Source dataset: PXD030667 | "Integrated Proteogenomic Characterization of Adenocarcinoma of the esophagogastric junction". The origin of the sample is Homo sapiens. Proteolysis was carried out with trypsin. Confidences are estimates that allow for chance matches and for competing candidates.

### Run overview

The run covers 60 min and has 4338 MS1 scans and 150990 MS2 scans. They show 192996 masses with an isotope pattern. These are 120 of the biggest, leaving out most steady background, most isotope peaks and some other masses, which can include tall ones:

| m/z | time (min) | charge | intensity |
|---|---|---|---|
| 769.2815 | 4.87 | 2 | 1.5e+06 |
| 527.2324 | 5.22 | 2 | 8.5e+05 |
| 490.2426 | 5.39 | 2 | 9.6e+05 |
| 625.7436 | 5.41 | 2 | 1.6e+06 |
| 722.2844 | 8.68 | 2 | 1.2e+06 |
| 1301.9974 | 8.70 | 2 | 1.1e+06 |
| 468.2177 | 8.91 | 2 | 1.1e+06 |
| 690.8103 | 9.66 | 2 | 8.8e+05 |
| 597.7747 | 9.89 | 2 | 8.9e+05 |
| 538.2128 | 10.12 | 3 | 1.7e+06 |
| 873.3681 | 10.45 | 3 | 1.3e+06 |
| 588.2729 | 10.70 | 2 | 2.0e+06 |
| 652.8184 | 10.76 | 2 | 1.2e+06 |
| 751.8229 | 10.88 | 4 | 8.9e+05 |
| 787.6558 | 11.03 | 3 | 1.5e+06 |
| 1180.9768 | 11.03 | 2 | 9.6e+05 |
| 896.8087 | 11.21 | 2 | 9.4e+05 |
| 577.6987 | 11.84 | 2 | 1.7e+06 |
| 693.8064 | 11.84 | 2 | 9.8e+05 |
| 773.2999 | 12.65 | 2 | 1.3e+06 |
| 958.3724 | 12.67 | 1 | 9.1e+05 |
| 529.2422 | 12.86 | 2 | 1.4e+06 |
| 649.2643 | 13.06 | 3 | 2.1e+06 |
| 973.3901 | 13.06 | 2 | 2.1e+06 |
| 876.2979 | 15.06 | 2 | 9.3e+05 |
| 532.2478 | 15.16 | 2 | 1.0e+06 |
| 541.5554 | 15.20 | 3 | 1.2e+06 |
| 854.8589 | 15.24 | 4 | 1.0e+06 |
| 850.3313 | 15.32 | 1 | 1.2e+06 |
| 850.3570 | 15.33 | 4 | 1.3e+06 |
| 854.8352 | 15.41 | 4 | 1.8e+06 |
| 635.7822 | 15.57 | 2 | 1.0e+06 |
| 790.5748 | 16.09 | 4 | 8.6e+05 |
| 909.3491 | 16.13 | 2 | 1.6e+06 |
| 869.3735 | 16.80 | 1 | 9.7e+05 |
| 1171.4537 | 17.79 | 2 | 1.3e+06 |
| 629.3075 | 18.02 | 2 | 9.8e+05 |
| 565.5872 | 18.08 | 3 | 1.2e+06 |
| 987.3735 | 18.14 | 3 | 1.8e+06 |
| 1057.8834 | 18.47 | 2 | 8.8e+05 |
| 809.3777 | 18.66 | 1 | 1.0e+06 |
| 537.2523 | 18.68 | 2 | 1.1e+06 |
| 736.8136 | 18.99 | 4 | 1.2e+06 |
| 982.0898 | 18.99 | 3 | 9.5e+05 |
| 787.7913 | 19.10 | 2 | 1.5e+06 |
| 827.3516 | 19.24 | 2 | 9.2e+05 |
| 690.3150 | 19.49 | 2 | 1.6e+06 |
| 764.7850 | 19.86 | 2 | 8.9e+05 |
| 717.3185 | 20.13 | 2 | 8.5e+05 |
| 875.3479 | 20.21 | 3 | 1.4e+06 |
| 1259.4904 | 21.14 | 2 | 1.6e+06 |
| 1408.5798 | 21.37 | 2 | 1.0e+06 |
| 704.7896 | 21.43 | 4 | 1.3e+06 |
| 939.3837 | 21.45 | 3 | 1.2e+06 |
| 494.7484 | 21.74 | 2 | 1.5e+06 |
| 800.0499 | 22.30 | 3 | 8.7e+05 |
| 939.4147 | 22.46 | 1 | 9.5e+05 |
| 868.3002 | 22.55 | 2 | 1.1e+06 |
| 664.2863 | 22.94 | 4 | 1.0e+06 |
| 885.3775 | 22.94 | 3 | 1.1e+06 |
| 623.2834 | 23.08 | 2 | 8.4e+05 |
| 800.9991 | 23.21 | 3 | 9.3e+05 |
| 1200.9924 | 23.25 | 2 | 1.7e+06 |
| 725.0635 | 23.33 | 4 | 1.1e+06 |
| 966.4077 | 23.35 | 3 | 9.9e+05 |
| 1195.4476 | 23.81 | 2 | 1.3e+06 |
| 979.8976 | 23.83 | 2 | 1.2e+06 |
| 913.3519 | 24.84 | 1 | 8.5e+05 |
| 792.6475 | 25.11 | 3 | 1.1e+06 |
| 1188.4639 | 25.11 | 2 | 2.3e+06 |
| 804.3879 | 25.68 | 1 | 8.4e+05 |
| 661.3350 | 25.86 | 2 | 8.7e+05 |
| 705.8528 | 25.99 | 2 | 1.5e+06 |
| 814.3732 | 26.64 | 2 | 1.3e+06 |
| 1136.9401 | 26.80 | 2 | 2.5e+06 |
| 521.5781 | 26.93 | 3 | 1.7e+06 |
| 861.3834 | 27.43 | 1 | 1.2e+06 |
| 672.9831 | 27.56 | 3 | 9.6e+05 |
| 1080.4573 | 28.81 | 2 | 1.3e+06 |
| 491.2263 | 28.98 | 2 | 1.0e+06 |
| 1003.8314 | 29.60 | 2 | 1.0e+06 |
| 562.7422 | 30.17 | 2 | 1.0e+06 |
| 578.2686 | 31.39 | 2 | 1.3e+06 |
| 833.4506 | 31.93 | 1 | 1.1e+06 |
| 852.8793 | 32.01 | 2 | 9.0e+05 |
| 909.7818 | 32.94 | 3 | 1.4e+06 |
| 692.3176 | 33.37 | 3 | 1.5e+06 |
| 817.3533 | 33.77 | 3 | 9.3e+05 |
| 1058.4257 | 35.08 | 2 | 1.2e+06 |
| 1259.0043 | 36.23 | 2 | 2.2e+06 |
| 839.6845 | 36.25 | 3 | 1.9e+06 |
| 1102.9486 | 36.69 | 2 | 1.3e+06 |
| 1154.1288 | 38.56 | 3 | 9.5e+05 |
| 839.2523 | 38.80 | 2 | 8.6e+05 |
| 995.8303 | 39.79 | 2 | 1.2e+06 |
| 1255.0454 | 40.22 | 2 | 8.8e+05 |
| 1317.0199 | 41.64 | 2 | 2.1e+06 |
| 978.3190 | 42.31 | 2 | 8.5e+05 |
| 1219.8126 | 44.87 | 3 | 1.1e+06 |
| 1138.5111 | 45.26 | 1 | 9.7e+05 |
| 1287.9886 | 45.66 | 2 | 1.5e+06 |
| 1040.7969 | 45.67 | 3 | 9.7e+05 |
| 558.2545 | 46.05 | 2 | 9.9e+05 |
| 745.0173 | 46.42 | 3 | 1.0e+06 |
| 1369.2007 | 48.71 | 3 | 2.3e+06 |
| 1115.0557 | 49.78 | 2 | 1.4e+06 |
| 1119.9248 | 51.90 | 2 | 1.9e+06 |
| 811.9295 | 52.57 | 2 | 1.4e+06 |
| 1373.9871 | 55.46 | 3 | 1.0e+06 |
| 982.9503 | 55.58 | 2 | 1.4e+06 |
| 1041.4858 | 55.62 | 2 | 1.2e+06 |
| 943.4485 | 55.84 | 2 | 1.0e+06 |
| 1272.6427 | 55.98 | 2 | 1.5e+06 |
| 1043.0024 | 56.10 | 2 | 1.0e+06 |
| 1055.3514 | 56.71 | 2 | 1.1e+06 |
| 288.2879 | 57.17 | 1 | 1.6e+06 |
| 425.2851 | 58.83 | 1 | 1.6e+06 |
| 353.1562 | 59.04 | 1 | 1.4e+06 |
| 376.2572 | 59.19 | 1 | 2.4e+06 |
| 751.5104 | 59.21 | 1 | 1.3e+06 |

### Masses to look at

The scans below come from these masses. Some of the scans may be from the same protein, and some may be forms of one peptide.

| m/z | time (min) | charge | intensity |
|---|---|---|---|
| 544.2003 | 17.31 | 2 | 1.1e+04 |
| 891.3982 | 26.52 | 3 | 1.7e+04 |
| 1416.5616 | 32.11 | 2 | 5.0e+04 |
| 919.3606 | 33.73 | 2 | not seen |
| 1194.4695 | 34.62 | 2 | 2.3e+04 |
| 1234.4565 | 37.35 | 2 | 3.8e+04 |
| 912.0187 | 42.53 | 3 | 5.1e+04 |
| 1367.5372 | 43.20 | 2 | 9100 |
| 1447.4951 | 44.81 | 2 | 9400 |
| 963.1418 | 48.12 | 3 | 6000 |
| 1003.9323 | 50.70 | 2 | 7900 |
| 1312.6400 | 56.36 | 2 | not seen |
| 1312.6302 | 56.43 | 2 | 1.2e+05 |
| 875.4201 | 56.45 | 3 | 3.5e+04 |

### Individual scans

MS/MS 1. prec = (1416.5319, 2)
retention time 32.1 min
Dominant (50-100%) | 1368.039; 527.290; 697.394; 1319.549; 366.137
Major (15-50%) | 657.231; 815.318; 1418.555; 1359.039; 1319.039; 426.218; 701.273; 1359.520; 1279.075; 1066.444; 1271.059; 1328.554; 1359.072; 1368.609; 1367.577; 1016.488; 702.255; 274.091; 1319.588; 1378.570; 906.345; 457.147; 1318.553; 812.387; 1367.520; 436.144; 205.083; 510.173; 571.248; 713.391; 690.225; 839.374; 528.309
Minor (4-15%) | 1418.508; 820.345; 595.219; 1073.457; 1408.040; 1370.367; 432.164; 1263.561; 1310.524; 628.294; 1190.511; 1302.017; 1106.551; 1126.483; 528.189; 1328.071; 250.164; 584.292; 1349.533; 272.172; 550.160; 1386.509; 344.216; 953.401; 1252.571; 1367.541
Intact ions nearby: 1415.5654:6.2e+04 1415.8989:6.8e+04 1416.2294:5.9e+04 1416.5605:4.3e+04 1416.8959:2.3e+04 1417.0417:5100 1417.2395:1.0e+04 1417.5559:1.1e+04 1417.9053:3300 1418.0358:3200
Assignments: {"272.172": "y2 +PR", "527.290": "y5 +PSA", "697.394": "y7 +GI", "1066.444": "y10 +S[Phospho]SD", "839.374": "b6", "1378.570": "y13-H3PO4", "628.294": "b5-H3PO4", "1367.541": "precursor-H3PO4++", "1408.040": "precursor-NH3++"}
Ranking:
- RKS[Phospho]NC[Carbamidomethyl]LGTDEDS[Phospho]QDS[Phospho]SDGIPSAPR 35%
- RKS[Phospho]NC[Carbamidomethyl]LGTDEDS[Phospho]QDSS[Phospho]DGIPSAPR 20%
- RKSNC[Carbamidomethyl]LGT[Phospho]DEDS[Phospho]QDS[Phospho]SDGIPSAPR 10%
- RKSNC[Carbamidomethyl]LGT[Phospho]DEDS[Phospho]QDSS[Phospho]DGIPSAPR 5%
- something else 30%
Too few site-determining ions to place the modification firmly.
From: Histone acetyltransferase KAT5 (KAT5, Q92993), if the peptide is right

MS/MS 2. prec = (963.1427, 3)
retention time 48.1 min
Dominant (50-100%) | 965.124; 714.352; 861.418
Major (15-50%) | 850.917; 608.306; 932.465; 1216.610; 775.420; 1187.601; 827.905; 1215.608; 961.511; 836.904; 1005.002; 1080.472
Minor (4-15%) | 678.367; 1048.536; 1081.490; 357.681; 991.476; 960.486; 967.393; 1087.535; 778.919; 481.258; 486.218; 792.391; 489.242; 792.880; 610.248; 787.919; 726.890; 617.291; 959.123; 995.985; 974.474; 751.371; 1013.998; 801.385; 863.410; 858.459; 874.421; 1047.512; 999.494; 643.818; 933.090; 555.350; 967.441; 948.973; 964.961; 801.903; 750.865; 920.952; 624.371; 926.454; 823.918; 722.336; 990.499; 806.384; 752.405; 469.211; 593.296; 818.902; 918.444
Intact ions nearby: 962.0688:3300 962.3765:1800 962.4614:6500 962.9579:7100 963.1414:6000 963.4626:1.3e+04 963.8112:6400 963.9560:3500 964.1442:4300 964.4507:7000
Assignments: {"489.242": "y5", "617.291": "y6 +Q", "714.352": "y7 +P", "357.681": "y7++", "861.418": "y8 +F", "960.486": "y9 +V", "1047.512": "y10 +S", "1215.608": "y12 +PA", "608.306": "y12++", "643.818": "y13++ +A", "850.917": "y17++", "948.973": "y19++ +PV", "999.494": "y20++ +T", "555.350": "b5", "722.336": "b6 +S[Phospho]", "991.476": "b9 +PAT", "1187.601": "b11 +PV", "750.865": "b14++ +PSE", "801.385": "b15++ +T", "836.904": "b16++ +A", "920.952": "b18++ +PA", "1013.998": "b20++ +SV", "1087.535": "b21++ +F", "990.499": "y20-H2O++", "624.371": "b6-H3PO4", "974.474": "b9-NH3", "752.405": "b15-H3PO4++", "792.391": "b15-H2O++", "792.880": "b15-NH3++", "787.919": "b16-H3PO4++", "827.905": "b16-H2O++", "1005.002": "b20-H2O++", "486.218": "int PSETA", "751.371": "b14++ iso1"}
Ranking:
- KVEVVS[Phospho]PATPVPSETAPASVFPQN[Deamidated]GAAR 45%
- something else 55%
From: Histone acetyltransferase KAT5 (KAT5, Q92993), if the peptide is right

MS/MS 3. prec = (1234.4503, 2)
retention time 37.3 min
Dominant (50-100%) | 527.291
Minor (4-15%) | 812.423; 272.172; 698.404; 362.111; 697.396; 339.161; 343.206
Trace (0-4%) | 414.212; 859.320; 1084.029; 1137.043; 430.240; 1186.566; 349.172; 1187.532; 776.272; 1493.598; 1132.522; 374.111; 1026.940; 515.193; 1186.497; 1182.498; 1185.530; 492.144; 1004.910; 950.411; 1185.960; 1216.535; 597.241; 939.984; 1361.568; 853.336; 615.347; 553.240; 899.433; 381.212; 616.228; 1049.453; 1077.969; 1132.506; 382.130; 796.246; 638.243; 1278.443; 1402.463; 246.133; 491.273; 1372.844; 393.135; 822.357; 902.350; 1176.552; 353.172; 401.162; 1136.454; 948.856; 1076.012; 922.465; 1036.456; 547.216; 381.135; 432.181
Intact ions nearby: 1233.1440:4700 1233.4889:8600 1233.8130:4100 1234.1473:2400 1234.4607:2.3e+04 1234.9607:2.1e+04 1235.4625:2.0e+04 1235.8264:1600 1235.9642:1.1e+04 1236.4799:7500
Assignments: {"272.172": "y2 +PR", "343.206": "y3 +A", "430.240": "y4 +S", "527.291": "y5 +P", "697.396": "y7 +GI", "812.423": "y8 +D", "362.111": "b3 +SNC[Carbamidomethyl]", "1493.598": "y14-H3PO4", "1004.910": "y19-H3PO4++", "515.193": "b5-NH3", "859.320": "b8-H2O"}
Ranking:
- SNC[Carbamidomethyl]LGTDEDS[Phospho]QDSS[Phospho]DGIPSAPR 30%
- SNC[Carbamidomethyl]LGTDEDS[Phospho]QDS[Phospho]SDGIPSAPR 25%
- SNC[Carbamidomethyl]LGTDEDSQDS[Phospho]S[Phospho]DGIPSAPR 20%
- SNC[Carbamidomethyl]LGT[Phospho]DEDSQDSS[Phospho]DGIPSAPR 5%
- something else 20%
Too few site-determining ions to place the modification firmly.
From: Histone acetyltransferase KAT5 (KAT5, Q92993)

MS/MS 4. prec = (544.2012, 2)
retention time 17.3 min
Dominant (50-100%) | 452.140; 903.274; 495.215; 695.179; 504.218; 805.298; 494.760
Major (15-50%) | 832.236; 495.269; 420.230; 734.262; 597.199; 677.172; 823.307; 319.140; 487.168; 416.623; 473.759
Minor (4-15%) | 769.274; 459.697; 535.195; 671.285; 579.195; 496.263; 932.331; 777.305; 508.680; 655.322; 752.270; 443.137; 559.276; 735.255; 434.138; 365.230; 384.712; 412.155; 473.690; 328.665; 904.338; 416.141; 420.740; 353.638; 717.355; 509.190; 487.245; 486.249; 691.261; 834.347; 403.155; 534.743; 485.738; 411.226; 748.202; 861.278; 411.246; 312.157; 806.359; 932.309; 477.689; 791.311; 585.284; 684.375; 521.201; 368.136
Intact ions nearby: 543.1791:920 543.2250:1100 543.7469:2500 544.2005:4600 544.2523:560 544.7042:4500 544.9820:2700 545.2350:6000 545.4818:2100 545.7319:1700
Assignments: none made
Ranking: unknown

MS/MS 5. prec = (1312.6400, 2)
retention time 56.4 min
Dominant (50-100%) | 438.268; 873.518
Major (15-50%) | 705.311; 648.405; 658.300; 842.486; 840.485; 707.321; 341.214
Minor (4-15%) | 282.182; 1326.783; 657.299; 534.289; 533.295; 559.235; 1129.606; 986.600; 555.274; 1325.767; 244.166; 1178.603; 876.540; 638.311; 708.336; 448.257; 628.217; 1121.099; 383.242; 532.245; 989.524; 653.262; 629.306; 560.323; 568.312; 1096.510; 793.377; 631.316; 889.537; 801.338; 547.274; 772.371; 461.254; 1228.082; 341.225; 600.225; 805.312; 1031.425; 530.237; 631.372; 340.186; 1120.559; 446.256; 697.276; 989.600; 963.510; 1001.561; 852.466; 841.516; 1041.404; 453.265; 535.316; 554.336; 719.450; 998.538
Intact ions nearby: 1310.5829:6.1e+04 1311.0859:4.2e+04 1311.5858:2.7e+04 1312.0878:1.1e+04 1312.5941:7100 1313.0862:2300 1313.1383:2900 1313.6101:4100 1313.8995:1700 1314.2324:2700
Assignments: {"244.166": "y2 +PK", "341.214": "y3 +P", "438.268": "y4 +P", "648.405": "y6 +PL", "719.450": "y7 +A", "873.518": "y9 +PG", "986.600": "y10 +L", "1325.767": "y13 +PEL", "631.372": "y6-NH3", "1178.603": "y23-H3PO4++", "535.316": "b6-H2O", "282.182": "int PLA", "340.186": "int PEL", "453.265": "int PELL", "555.274": "int PLATGD"}
Ranking:
- GIPLATGDT[Phospho]S[Phospho]PEPELLPGAPLPPPK 60%
- GIPLAT[Phospho]GDTS[Phospho]PEPELLPGAPLPPPK 25%
- something else 15%
Too few site-determining ions to place the modification firmly.
From: Eukaryotic translation initiation factor 3 subunit G (EIF3G, O75821)

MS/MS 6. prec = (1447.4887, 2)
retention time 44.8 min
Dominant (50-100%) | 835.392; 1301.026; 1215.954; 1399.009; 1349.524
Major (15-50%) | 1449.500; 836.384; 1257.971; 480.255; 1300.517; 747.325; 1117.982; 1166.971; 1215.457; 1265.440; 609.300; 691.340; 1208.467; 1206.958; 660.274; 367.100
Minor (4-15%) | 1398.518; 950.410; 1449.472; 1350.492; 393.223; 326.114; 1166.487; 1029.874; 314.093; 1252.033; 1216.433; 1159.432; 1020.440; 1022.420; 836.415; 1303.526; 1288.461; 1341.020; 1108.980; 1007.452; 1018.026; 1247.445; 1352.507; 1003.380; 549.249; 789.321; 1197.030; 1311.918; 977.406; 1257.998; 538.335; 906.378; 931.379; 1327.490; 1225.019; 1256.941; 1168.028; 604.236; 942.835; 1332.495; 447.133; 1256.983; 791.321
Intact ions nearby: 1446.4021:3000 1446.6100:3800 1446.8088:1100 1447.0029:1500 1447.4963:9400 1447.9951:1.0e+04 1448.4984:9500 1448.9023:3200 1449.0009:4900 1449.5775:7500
Assignments: {"393.223": "y3 +FAR", "480.255": "y4 +S", "609.300": "y5 +E", "835.392": "y7 +PE", "950.410": "y8 +D", "367.100": "b3 +GQT[Phospho]", "1215.457": "y21-H3PO4++", "660.274": "b6-H3PO4", "789.321": "b7-H3PO4"}
Ranking:
- GQT[Phospho]PLT[Phospho]EGS[Phospho]EDLDGHS[Phospho]DPEESFAR 75%
- something else 25%
From: Reticulophagy regulator 3 (RETREG3, Q86VR2), if the peptide is right

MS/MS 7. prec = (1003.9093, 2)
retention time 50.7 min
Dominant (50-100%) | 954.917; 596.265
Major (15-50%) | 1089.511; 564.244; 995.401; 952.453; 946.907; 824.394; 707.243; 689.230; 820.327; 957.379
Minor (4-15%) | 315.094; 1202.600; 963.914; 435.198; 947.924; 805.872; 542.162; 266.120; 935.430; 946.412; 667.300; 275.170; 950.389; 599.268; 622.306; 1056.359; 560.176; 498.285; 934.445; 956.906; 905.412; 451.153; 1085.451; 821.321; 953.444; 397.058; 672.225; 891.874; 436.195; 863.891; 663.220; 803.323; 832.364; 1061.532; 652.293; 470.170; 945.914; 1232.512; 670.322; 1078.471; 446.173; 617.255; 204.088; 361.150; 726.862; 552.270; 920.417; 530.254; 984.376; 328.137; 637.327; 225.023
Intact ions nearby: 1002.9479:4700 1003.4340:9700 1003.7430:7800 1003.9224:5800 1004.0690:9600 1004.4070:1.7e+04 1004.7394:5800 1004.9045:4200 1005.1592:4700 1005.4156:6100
Assignments: {"275.170": "y2 +QK", "435.198": "y3 +C[Carbamidomethyl]", "564.244": "y4 +E", "824.394": "y6 +FI", "952.453": "y7 +Q", "1089.511": "y8 +H", "1202.600": "y9 +I", "805.872": "y12++ +C[Carbamidomethyl]TF", "920.417": "y15++ +GGD", "225.023": "b2 +S[Phospho]G", "934.445": "y7-H2O", "935.430": "y7-NH3", "560.176": "b6-H3PO4", "707.243": "b7-H3PO4", "820.327": "b8-H3PO4", "957.379": "b9-H3PO4", "1085.451": "b10-H3PO4", "1232.512": "b11-H3PO4", "954.917": "precursor-H3PO4++", "995.401": "precursor-NH3++"}
Ranking:
- S[Phospho]GGDC[Carbamidomethyl]TFIHQFIEC[Carbamidomethyl]QK 95%
From: Sarcolemmal membrane-associated protein (SLMAP, Q14BN4)

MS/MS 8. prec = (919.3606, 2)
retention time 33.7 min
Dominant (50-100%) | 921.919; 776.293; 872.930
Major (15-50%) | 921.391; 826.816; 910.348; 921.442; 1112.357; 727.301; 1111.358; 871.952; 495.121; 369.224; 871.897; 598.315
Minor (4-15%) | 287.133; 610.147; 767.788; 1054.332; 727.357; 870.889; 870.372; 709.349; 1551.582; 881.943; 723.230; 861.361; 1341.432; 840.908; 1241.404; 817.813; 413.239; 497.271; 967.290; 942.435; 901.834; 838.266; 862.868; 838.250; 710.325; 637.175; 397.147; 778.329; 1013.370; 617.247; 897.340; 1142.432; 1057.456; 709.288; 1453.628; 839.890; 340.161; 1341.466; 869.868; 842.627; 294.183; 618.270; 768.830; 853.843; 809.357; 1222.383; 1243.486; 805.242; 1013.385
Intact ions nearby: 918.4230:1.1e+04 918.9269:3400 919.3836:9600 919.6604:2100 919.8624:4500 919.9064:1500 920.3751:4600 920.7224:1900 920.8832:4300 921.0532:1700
Assignments: {"495.121": "y4", "610.147": "y5 +D", "723.230": "y6 +L", "838.266": "y7 +D", "967.290": "y8 +E", "1054.332": "y9 +S", "1111.358": "y10 +G", "1341.432": "y12 +TE", "1551.582": "y14 +PL", "776.293": "y14++", "826.816": "y15++ +T", "287.133": "b3 +GQT", "497.271": "b5 +PL", "598.315": "b6 +T", "727.357": "b7 +E", "397.147": "y4-H3PO4", "1013.385": "y10-H3PO4", "1142.432": "y11-H3PO4", "1222.383": "y11-H2O", "727.301": "y14-H3PO4++", "817.813": "y15-H2O++", "709.349": "b7-H2O", "710.325": "b7-NH3", "870.372": "precursor-H3PO4++", "910.348": "precursor-H2O++", "413.239": "int TPLT", "1112.357": "y10 iso1"}
Ranking:
- GQTPLTEGSEDLDGHS[Phospho]D 99%
From: Reticulophagy regulator 3 (RETREG3, Q86VR2)

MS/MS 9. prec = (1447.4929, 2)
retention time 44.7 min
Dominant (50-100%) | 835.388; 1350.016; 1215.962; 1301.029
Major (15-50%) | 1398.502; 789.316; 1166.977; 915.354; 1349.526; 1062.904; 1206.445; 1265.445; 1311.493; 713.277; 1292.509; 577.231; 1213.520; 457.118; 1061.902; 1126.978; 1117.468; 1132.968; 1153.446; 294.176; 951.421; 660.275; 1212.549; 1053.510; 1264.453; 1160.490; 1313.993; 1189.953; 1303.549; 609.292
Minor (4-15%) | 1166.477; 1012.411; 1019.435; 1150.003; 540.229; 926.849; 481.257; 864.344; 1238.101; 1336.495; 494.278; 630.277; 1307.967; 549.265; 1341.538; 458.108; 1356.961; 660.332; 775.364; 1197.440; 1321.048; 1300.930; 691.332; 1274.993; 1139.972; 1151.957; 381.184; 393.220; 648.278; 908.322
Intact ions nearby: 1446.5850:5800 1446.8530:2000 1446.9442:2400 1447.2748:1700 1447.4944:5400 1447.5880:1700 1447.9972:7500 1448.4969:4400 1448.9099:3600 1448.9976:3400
Assignments: {"393.220": "y3 +FAR", "609.292": "y5 +ES", "835.388": "y7 +PE", "1311.493": "y11", "1264.453": "y21++", "577.231": "b5", "1019.435": "y9-H3PO4", "1213.520": "y11-H3PO4", "926.849": "y16-H3PO4++", "660.275": "b6-H3PO4", "789.316": "b7-H3PO4", "1398.502": "precursor-H3PO4++"}
Ranking:
- GQT[Phospho]PLT[Phospho]EGS[Phospho]EDLDGHS[Phospho]DPEESFAR 75%
- something else 25%
From: Reticulophagy regulator 3 (RETREG3, Q86VR2), if the peptide is right

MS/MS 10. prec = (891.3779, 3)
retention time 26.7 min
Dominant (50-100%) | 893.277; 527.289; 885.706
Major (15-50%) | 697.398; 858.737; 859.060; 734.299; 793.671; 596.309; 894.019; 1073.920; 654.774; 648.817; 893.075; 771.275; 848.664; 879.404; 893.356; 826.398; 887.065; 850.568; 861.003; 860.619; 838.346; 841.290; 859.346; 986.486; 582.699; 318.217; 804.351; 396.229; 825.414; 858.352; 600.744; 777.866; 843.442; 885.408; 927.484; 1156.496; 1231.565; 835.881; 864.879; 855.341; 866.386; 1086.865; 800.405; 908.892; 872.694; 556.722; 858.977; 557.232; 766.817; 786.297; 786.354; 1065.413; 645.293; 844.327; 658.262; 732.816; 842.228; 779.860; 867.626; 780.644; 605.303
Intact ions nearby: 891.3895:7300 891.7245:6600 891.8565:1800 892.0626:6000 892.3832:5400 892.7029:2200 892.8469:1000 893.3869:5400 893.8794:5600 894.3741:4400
Assignments: {"527.289": "y5", "697.398": "y7 +GI", "986.486": "y10 +SSD", "838.346": "y16++", "556.722": "b9++", "786.297": "b13++", "908.892": "y18-NH3++", "858.737": "precursor-H3PO4+++", "885.706": "precursor-NH3+++"}
Ranking:
- RKS[Phospho]NC[Carbamidomethyl]LGTDEDSQDSSDGIPSAPR 45%
- RKSNC[Carbamidomethyl]LGTDEDS[Phospho]QDSSDGIPSAPR 25%
- RKSNC[Carbamidomethyl]LGT[Phospho]DEDSQDSSDGIPSAPR 20%
Too few site-determining ions to place the modification firmly.
From: Histone acetyltransferase KAT5 (KAT5, Q92993)

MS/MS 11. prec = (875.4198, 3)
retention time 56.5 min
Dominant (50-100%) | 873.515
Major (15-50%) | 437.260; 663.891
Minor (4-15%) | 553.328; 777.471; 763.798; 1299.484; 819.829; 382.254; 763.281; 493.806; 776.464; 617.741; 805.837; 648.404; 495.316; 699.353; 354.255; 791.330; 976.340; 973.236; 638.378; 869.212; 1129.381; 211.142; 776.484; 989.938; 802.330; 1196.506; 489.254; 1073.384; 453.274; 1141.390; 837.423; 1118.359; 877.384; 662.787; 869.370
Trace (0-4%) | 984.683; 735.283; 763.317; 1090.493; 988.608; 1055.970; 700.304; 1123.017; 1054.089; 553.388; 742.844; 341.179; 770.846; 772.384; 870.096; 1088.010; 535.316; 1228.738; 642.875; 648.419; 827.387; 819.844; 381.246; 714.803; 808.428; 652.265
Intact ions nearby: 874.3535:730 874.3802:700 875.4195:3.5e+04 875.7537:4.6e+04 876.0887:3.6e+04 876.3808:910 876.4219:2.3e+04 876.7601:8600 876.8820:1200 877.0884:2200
Assignments: {"648.404": "y6", "776.464": "y8 +GA", "873.515": "y9 +P", "437.260": "y9++", "493.806": "y10++ +L", "1228.738": "y12 +EL", "381.246": "b4", "553.328": "b6 +AT", "1073.384": "b10", "1299.484": "b12 +PE", "535.316": "b6-H2O", "808.428": "b9-H3PO4", "211.142": "int IP"}
Ranking:
- GIPLATGDT[Phospho]S[Phospho]PEPELLPGAPLPPPK 70%
- GIPLAT[Phospho]GDTS[Phospho]PEPELLPGAPLPPPK 15%
Too few site-determining ions to place the modification firmly.
From: Eukaryotic translation initiation factor 3 subunit G (EIF3G, O75821)

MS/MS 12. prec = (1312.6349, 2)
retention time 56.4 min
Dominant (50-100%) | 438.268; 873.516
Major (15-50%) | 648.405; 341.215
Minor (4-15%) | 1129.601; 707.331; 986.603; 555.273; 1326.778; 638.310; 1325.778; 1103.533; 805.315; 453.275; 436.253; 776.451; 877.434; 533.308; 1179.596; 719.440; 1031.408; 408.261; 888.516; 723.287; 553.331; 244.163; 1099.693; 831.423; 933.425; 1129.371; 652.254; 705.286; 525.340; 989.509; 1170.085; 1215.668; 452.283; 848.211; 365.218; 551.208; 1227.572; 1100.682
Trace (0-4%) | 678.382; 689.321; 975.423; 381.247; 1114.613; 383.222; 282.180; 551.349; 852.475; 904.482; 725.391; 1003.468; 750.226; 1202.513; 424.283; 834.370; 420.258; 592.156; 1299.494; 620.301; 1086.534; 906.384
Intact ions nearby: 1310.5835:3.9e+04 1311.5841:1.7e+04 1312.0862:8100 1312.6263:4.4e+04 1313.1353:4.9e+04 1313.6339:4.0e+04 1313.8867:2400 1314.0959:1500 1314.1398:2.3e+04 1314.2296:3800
Assignments: {"244.163": "y2 +PK", "341.215": "y3 +P", "438.268": "y4 +P", "551.349": "y5 +L", "648.405": "y6 +P", "719.440": "y7 +A", "873.516": "y9 +PG", "986.603": "y10 +L", "1099.693": "y11 +L", "1325.778": "y13 +PE", "776.451": "y15++ +PE", "1227.572": "y23++", "381.247": "b4", "452.283": "b5 +A", "553.331": "b6 +T", "725.391": "b8 +GD", "906.384": "b9 +T[Phospho]", "1299.494": "b12 +S[Phospho]PE", "420.258": "y4-H2O", "975.423": "b10-H3PO4", "525.340": "a6", "282.180": "int PLA", "436.253": "int PGAPL", "533.308": "int PGAPLP", "555.273": "int PLATGD", "1326.778": "y13 iso1"}
Ranking:
- GIPLATGDT[Phospho]S[Phospho]PEPELLPGAPLPPPK 95%
From: Eukaryotic translation initiation factor 3 subunit G (EIF3G, O75821)

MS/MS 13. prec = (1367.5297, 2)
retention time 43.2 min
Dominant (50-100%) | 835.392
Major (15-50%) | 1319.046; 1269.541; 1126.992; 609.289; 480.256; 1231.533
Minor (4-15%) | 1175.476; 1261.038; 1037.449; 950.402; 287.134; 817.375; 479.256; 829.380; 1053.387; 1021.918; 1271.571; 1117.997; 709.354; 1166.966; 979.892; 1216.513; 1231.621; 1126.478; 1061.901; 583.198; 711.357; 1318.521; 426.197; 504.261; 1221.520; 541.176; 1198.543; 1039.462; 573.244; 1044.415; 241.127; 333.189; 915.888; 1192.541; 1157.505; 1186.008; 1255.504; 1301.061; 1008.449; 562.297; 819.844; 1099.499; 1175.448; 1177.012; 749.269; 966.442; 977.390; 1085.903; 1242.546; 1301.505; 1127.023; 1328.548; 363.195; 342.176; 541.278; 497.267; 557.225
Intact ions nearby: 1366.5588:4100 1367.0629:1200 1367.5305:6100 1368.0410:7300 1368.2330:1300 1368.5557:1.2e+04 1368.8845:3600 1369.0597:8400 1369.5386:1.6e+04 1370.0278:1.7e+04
Assignments: {"480.256": "y4", "609.289": "y5 +E", "835.392": "y7 +PE", "1037.449": "y9 +SD", "1231.533": "y11 +GH", "287.134": "b3 +GQT", "497.267": "b5 +PL", "817.375": "y7-H2O", "1157.505": "y10-NH3", "1328.548": "y12-H2O", "979.892": "y18-H3PO4++", "1175.476": "y21-H3PO4++", "479.256": "b5-H2O", "709.354": "b7-H3PO4", "1318.521": "precursor-H3PO4++"}
Ranking:
- GQTPLT[Phospho]EGS[Phospho]EDLDGHSDPEESFAR 90%
From: Reticulophagy regulator 3 (RETREG3, Q86VR2)

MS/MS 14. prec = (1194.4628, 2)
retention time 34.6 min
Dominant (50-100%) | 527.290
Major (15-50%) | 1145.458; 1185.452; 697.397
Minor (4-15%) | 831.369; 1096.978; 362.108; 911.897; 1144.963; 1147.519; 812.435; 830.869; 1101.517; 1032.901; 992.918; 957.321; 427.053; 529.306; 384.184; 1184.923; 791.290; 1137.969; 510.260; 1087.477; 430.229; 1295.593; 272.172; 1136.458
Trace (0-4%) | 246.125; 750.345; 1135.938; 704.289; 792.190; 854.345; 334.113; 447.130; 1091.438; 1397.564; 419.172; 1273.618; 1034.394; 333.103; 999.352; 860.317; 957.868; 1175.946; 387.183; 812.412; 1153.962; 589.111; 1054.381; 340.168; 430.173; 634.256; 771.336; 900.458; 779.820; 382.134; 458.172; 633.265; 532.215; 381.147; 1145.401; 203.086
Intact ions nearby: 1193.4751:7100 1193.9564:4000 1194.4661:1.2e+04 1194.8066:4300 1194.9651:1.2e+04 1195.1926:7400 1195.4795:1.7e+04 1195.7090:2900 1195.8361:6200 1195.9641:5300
Assignments: {"272.172": "y2 +PR", "527.290": "y5 +PSA", "697.397": "y7 +GI", "812.435": "y8 +D", "1101.517": "y11 +DSS", "362.108": "b3 +SNC[Carbamidomethyl]", "532.215": "b5 +LG", "633.265": "b6 +T", "510.260": "y5-NH3", "458.172": "b4-NH3", "860.317": "b8-NH3", "334.113": "a3", "1145.458": "precursor-H3PO4++", "1185.452": "precursor-H2O++"}
Ranking:
- SNC[Carbamidomethyl]LGTDEDS[Phospho]QDSSDGIPSAPR 80%
- SNC[Carbamidomethyl]LGTDEDSQDS[Phospho]SDGIPSAPR 5%
- something else 15%
Too few site-determining ions to place the modification firmly.
From: Histone acetyltransferase KAT5 (KAT5, Q92993)

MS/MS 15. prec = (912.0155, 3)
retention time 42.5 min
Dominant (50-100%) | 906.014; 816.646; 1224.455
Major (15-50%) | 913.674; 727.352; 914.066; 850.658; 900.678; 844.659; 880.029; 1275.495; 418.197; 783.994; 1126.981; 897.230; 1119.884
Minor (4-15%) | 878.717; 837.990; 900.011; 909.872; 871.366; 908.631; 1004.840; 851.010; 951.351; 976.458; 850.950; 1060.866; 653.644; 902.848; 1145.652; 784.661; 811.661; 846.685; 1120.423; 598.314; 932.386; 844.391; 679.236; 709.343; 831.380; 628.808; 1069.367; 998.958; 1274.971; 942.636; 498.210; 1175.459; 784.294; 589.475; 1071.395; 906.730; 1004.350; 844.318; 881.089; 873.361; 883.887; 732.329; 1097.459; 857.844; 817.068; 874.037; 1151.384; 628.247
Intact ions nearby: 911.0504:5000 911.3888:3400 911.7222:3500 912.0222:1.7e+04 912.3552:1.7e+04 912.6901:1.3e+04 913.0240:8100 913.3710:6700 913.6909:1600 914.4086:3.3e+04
Assignments: {"1004.350": "y17++", "1224.455": "y21++", "1274.971": "y22++ +T", "598.314": "b6", "727.352": "b7 +E", "932.386": "y8-H3PO4", "1175.459": "y21-H3PO4++", "709.343": "b7-H2O", "1097.459": "b11-H2O", "844.318": "b16-NH3++", "909.872": "b18-H3PO4++", "906.014": "precursor-H2O+++"}
Ranking:
- GQTPLTEGSEDLDGHS[Phospho]DPEES[Phospho]FAR 30%
- GQTPLTEGS[Phospho]EDLDGHS[Phospho]DPEESFAR 25%
- something else 45%
Too few site-determining ions to place the modification firmly.
From: Reticulophagy regulator 3 (RETREG3, Q86VR2), if the peptide is right

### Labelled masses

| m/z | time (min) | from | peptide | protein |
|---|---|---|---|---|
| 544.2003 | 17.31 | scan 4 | unknown | - |
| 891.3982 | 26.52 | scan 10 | RKS[Phospho]NC[Carbamidomethyl]LGTDEDSQDSSDGIPSAPR (site uncertain) | KAT5 |
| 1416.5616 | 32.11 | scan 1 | RKS[Phospho]NC[Carbamidomethyl]LGTDEDS[Phospho]QDS[Phospho]SDGIPSAPR (only a guess) | KAT5, if the peptide is right |
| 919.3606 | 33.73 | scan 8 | GQTPLTEGSEDLDGHS[Phospho]D | RETREG3 |
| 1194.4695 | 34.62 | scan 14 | SNC[Carbamidomethyl]LGTDEDS[Phospho]QDSSDGIPSAPR (site uncertain) | KAT5 |
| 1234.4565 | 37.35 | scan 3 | SNC[Carbamidomethyl]LGTDEDS[Phospho]QDSS[Phospho]DGIPSAPR (site uncertain) | KAT5 |
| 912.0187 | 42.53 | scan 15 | GQTPLTEGSEDLDGHS[Phospho]DPEES[Phospho]FAR (only a guess) | RETREG3, if the peptide is right |
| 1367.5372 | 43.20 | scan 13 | GQTPLT[Phospho]EGS[Phospho]EDLDGHSDPEESFAR | RETREG3 |
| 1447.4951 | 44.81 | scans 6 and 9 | GQT[Phospho]PLT[Phospho]EGS[Phospho]EDLDGHS[Phospho]DPEESFAR (uncertain) | RETREG3, if the peptide is right |
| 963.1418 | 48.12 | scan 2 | KVEVVS[Phospho]PATPVPSETAPASVFPQN[Deamidated]GAAR (only a guess) | KAT5, if the peptide is right |
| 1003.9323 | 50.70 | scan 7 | S[Phospho]GGDC[Carbamidomethyl]TFIHQFIEC[Carbamidomethyl]QK | SLMAP |
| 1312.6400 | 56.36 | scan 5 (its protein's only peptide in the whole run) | GIPLATGDT[Phospho]S[Phospho]PEPELLPGAPLPPPK (site uncertain) | EIF3G (rests on one peptide) |
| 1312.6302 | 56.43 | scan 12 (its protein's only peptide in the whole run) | GIPLATGDT[Phospho]S[Phospho]PEPELLPGAPLPPPK | EIF3G (rests on one peptide) |
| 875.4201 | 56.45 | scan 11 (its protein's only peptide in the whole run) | GIPLATGDT[Phospho]S[Phospho]PEPELLPGAPLPPPK (site uncertain) | EIF3G (rests on one peptide) |

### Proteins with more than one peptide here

- Scans 3, 10 and 14: 2 peptides of Histone acetyltransferase KAT5 (KAT5, Q92993). These scans cover residues 188-211 of its 513 residues. Scans 1 and 2 may belong here too.
- Scans 8 and 13: 2 peptides of Reticulophagy regulator 3 (RETREG3, Q86VR2). These scans cover residues 305-328 of its 466 residues. Scans 6, 9 and 15 may belong here too.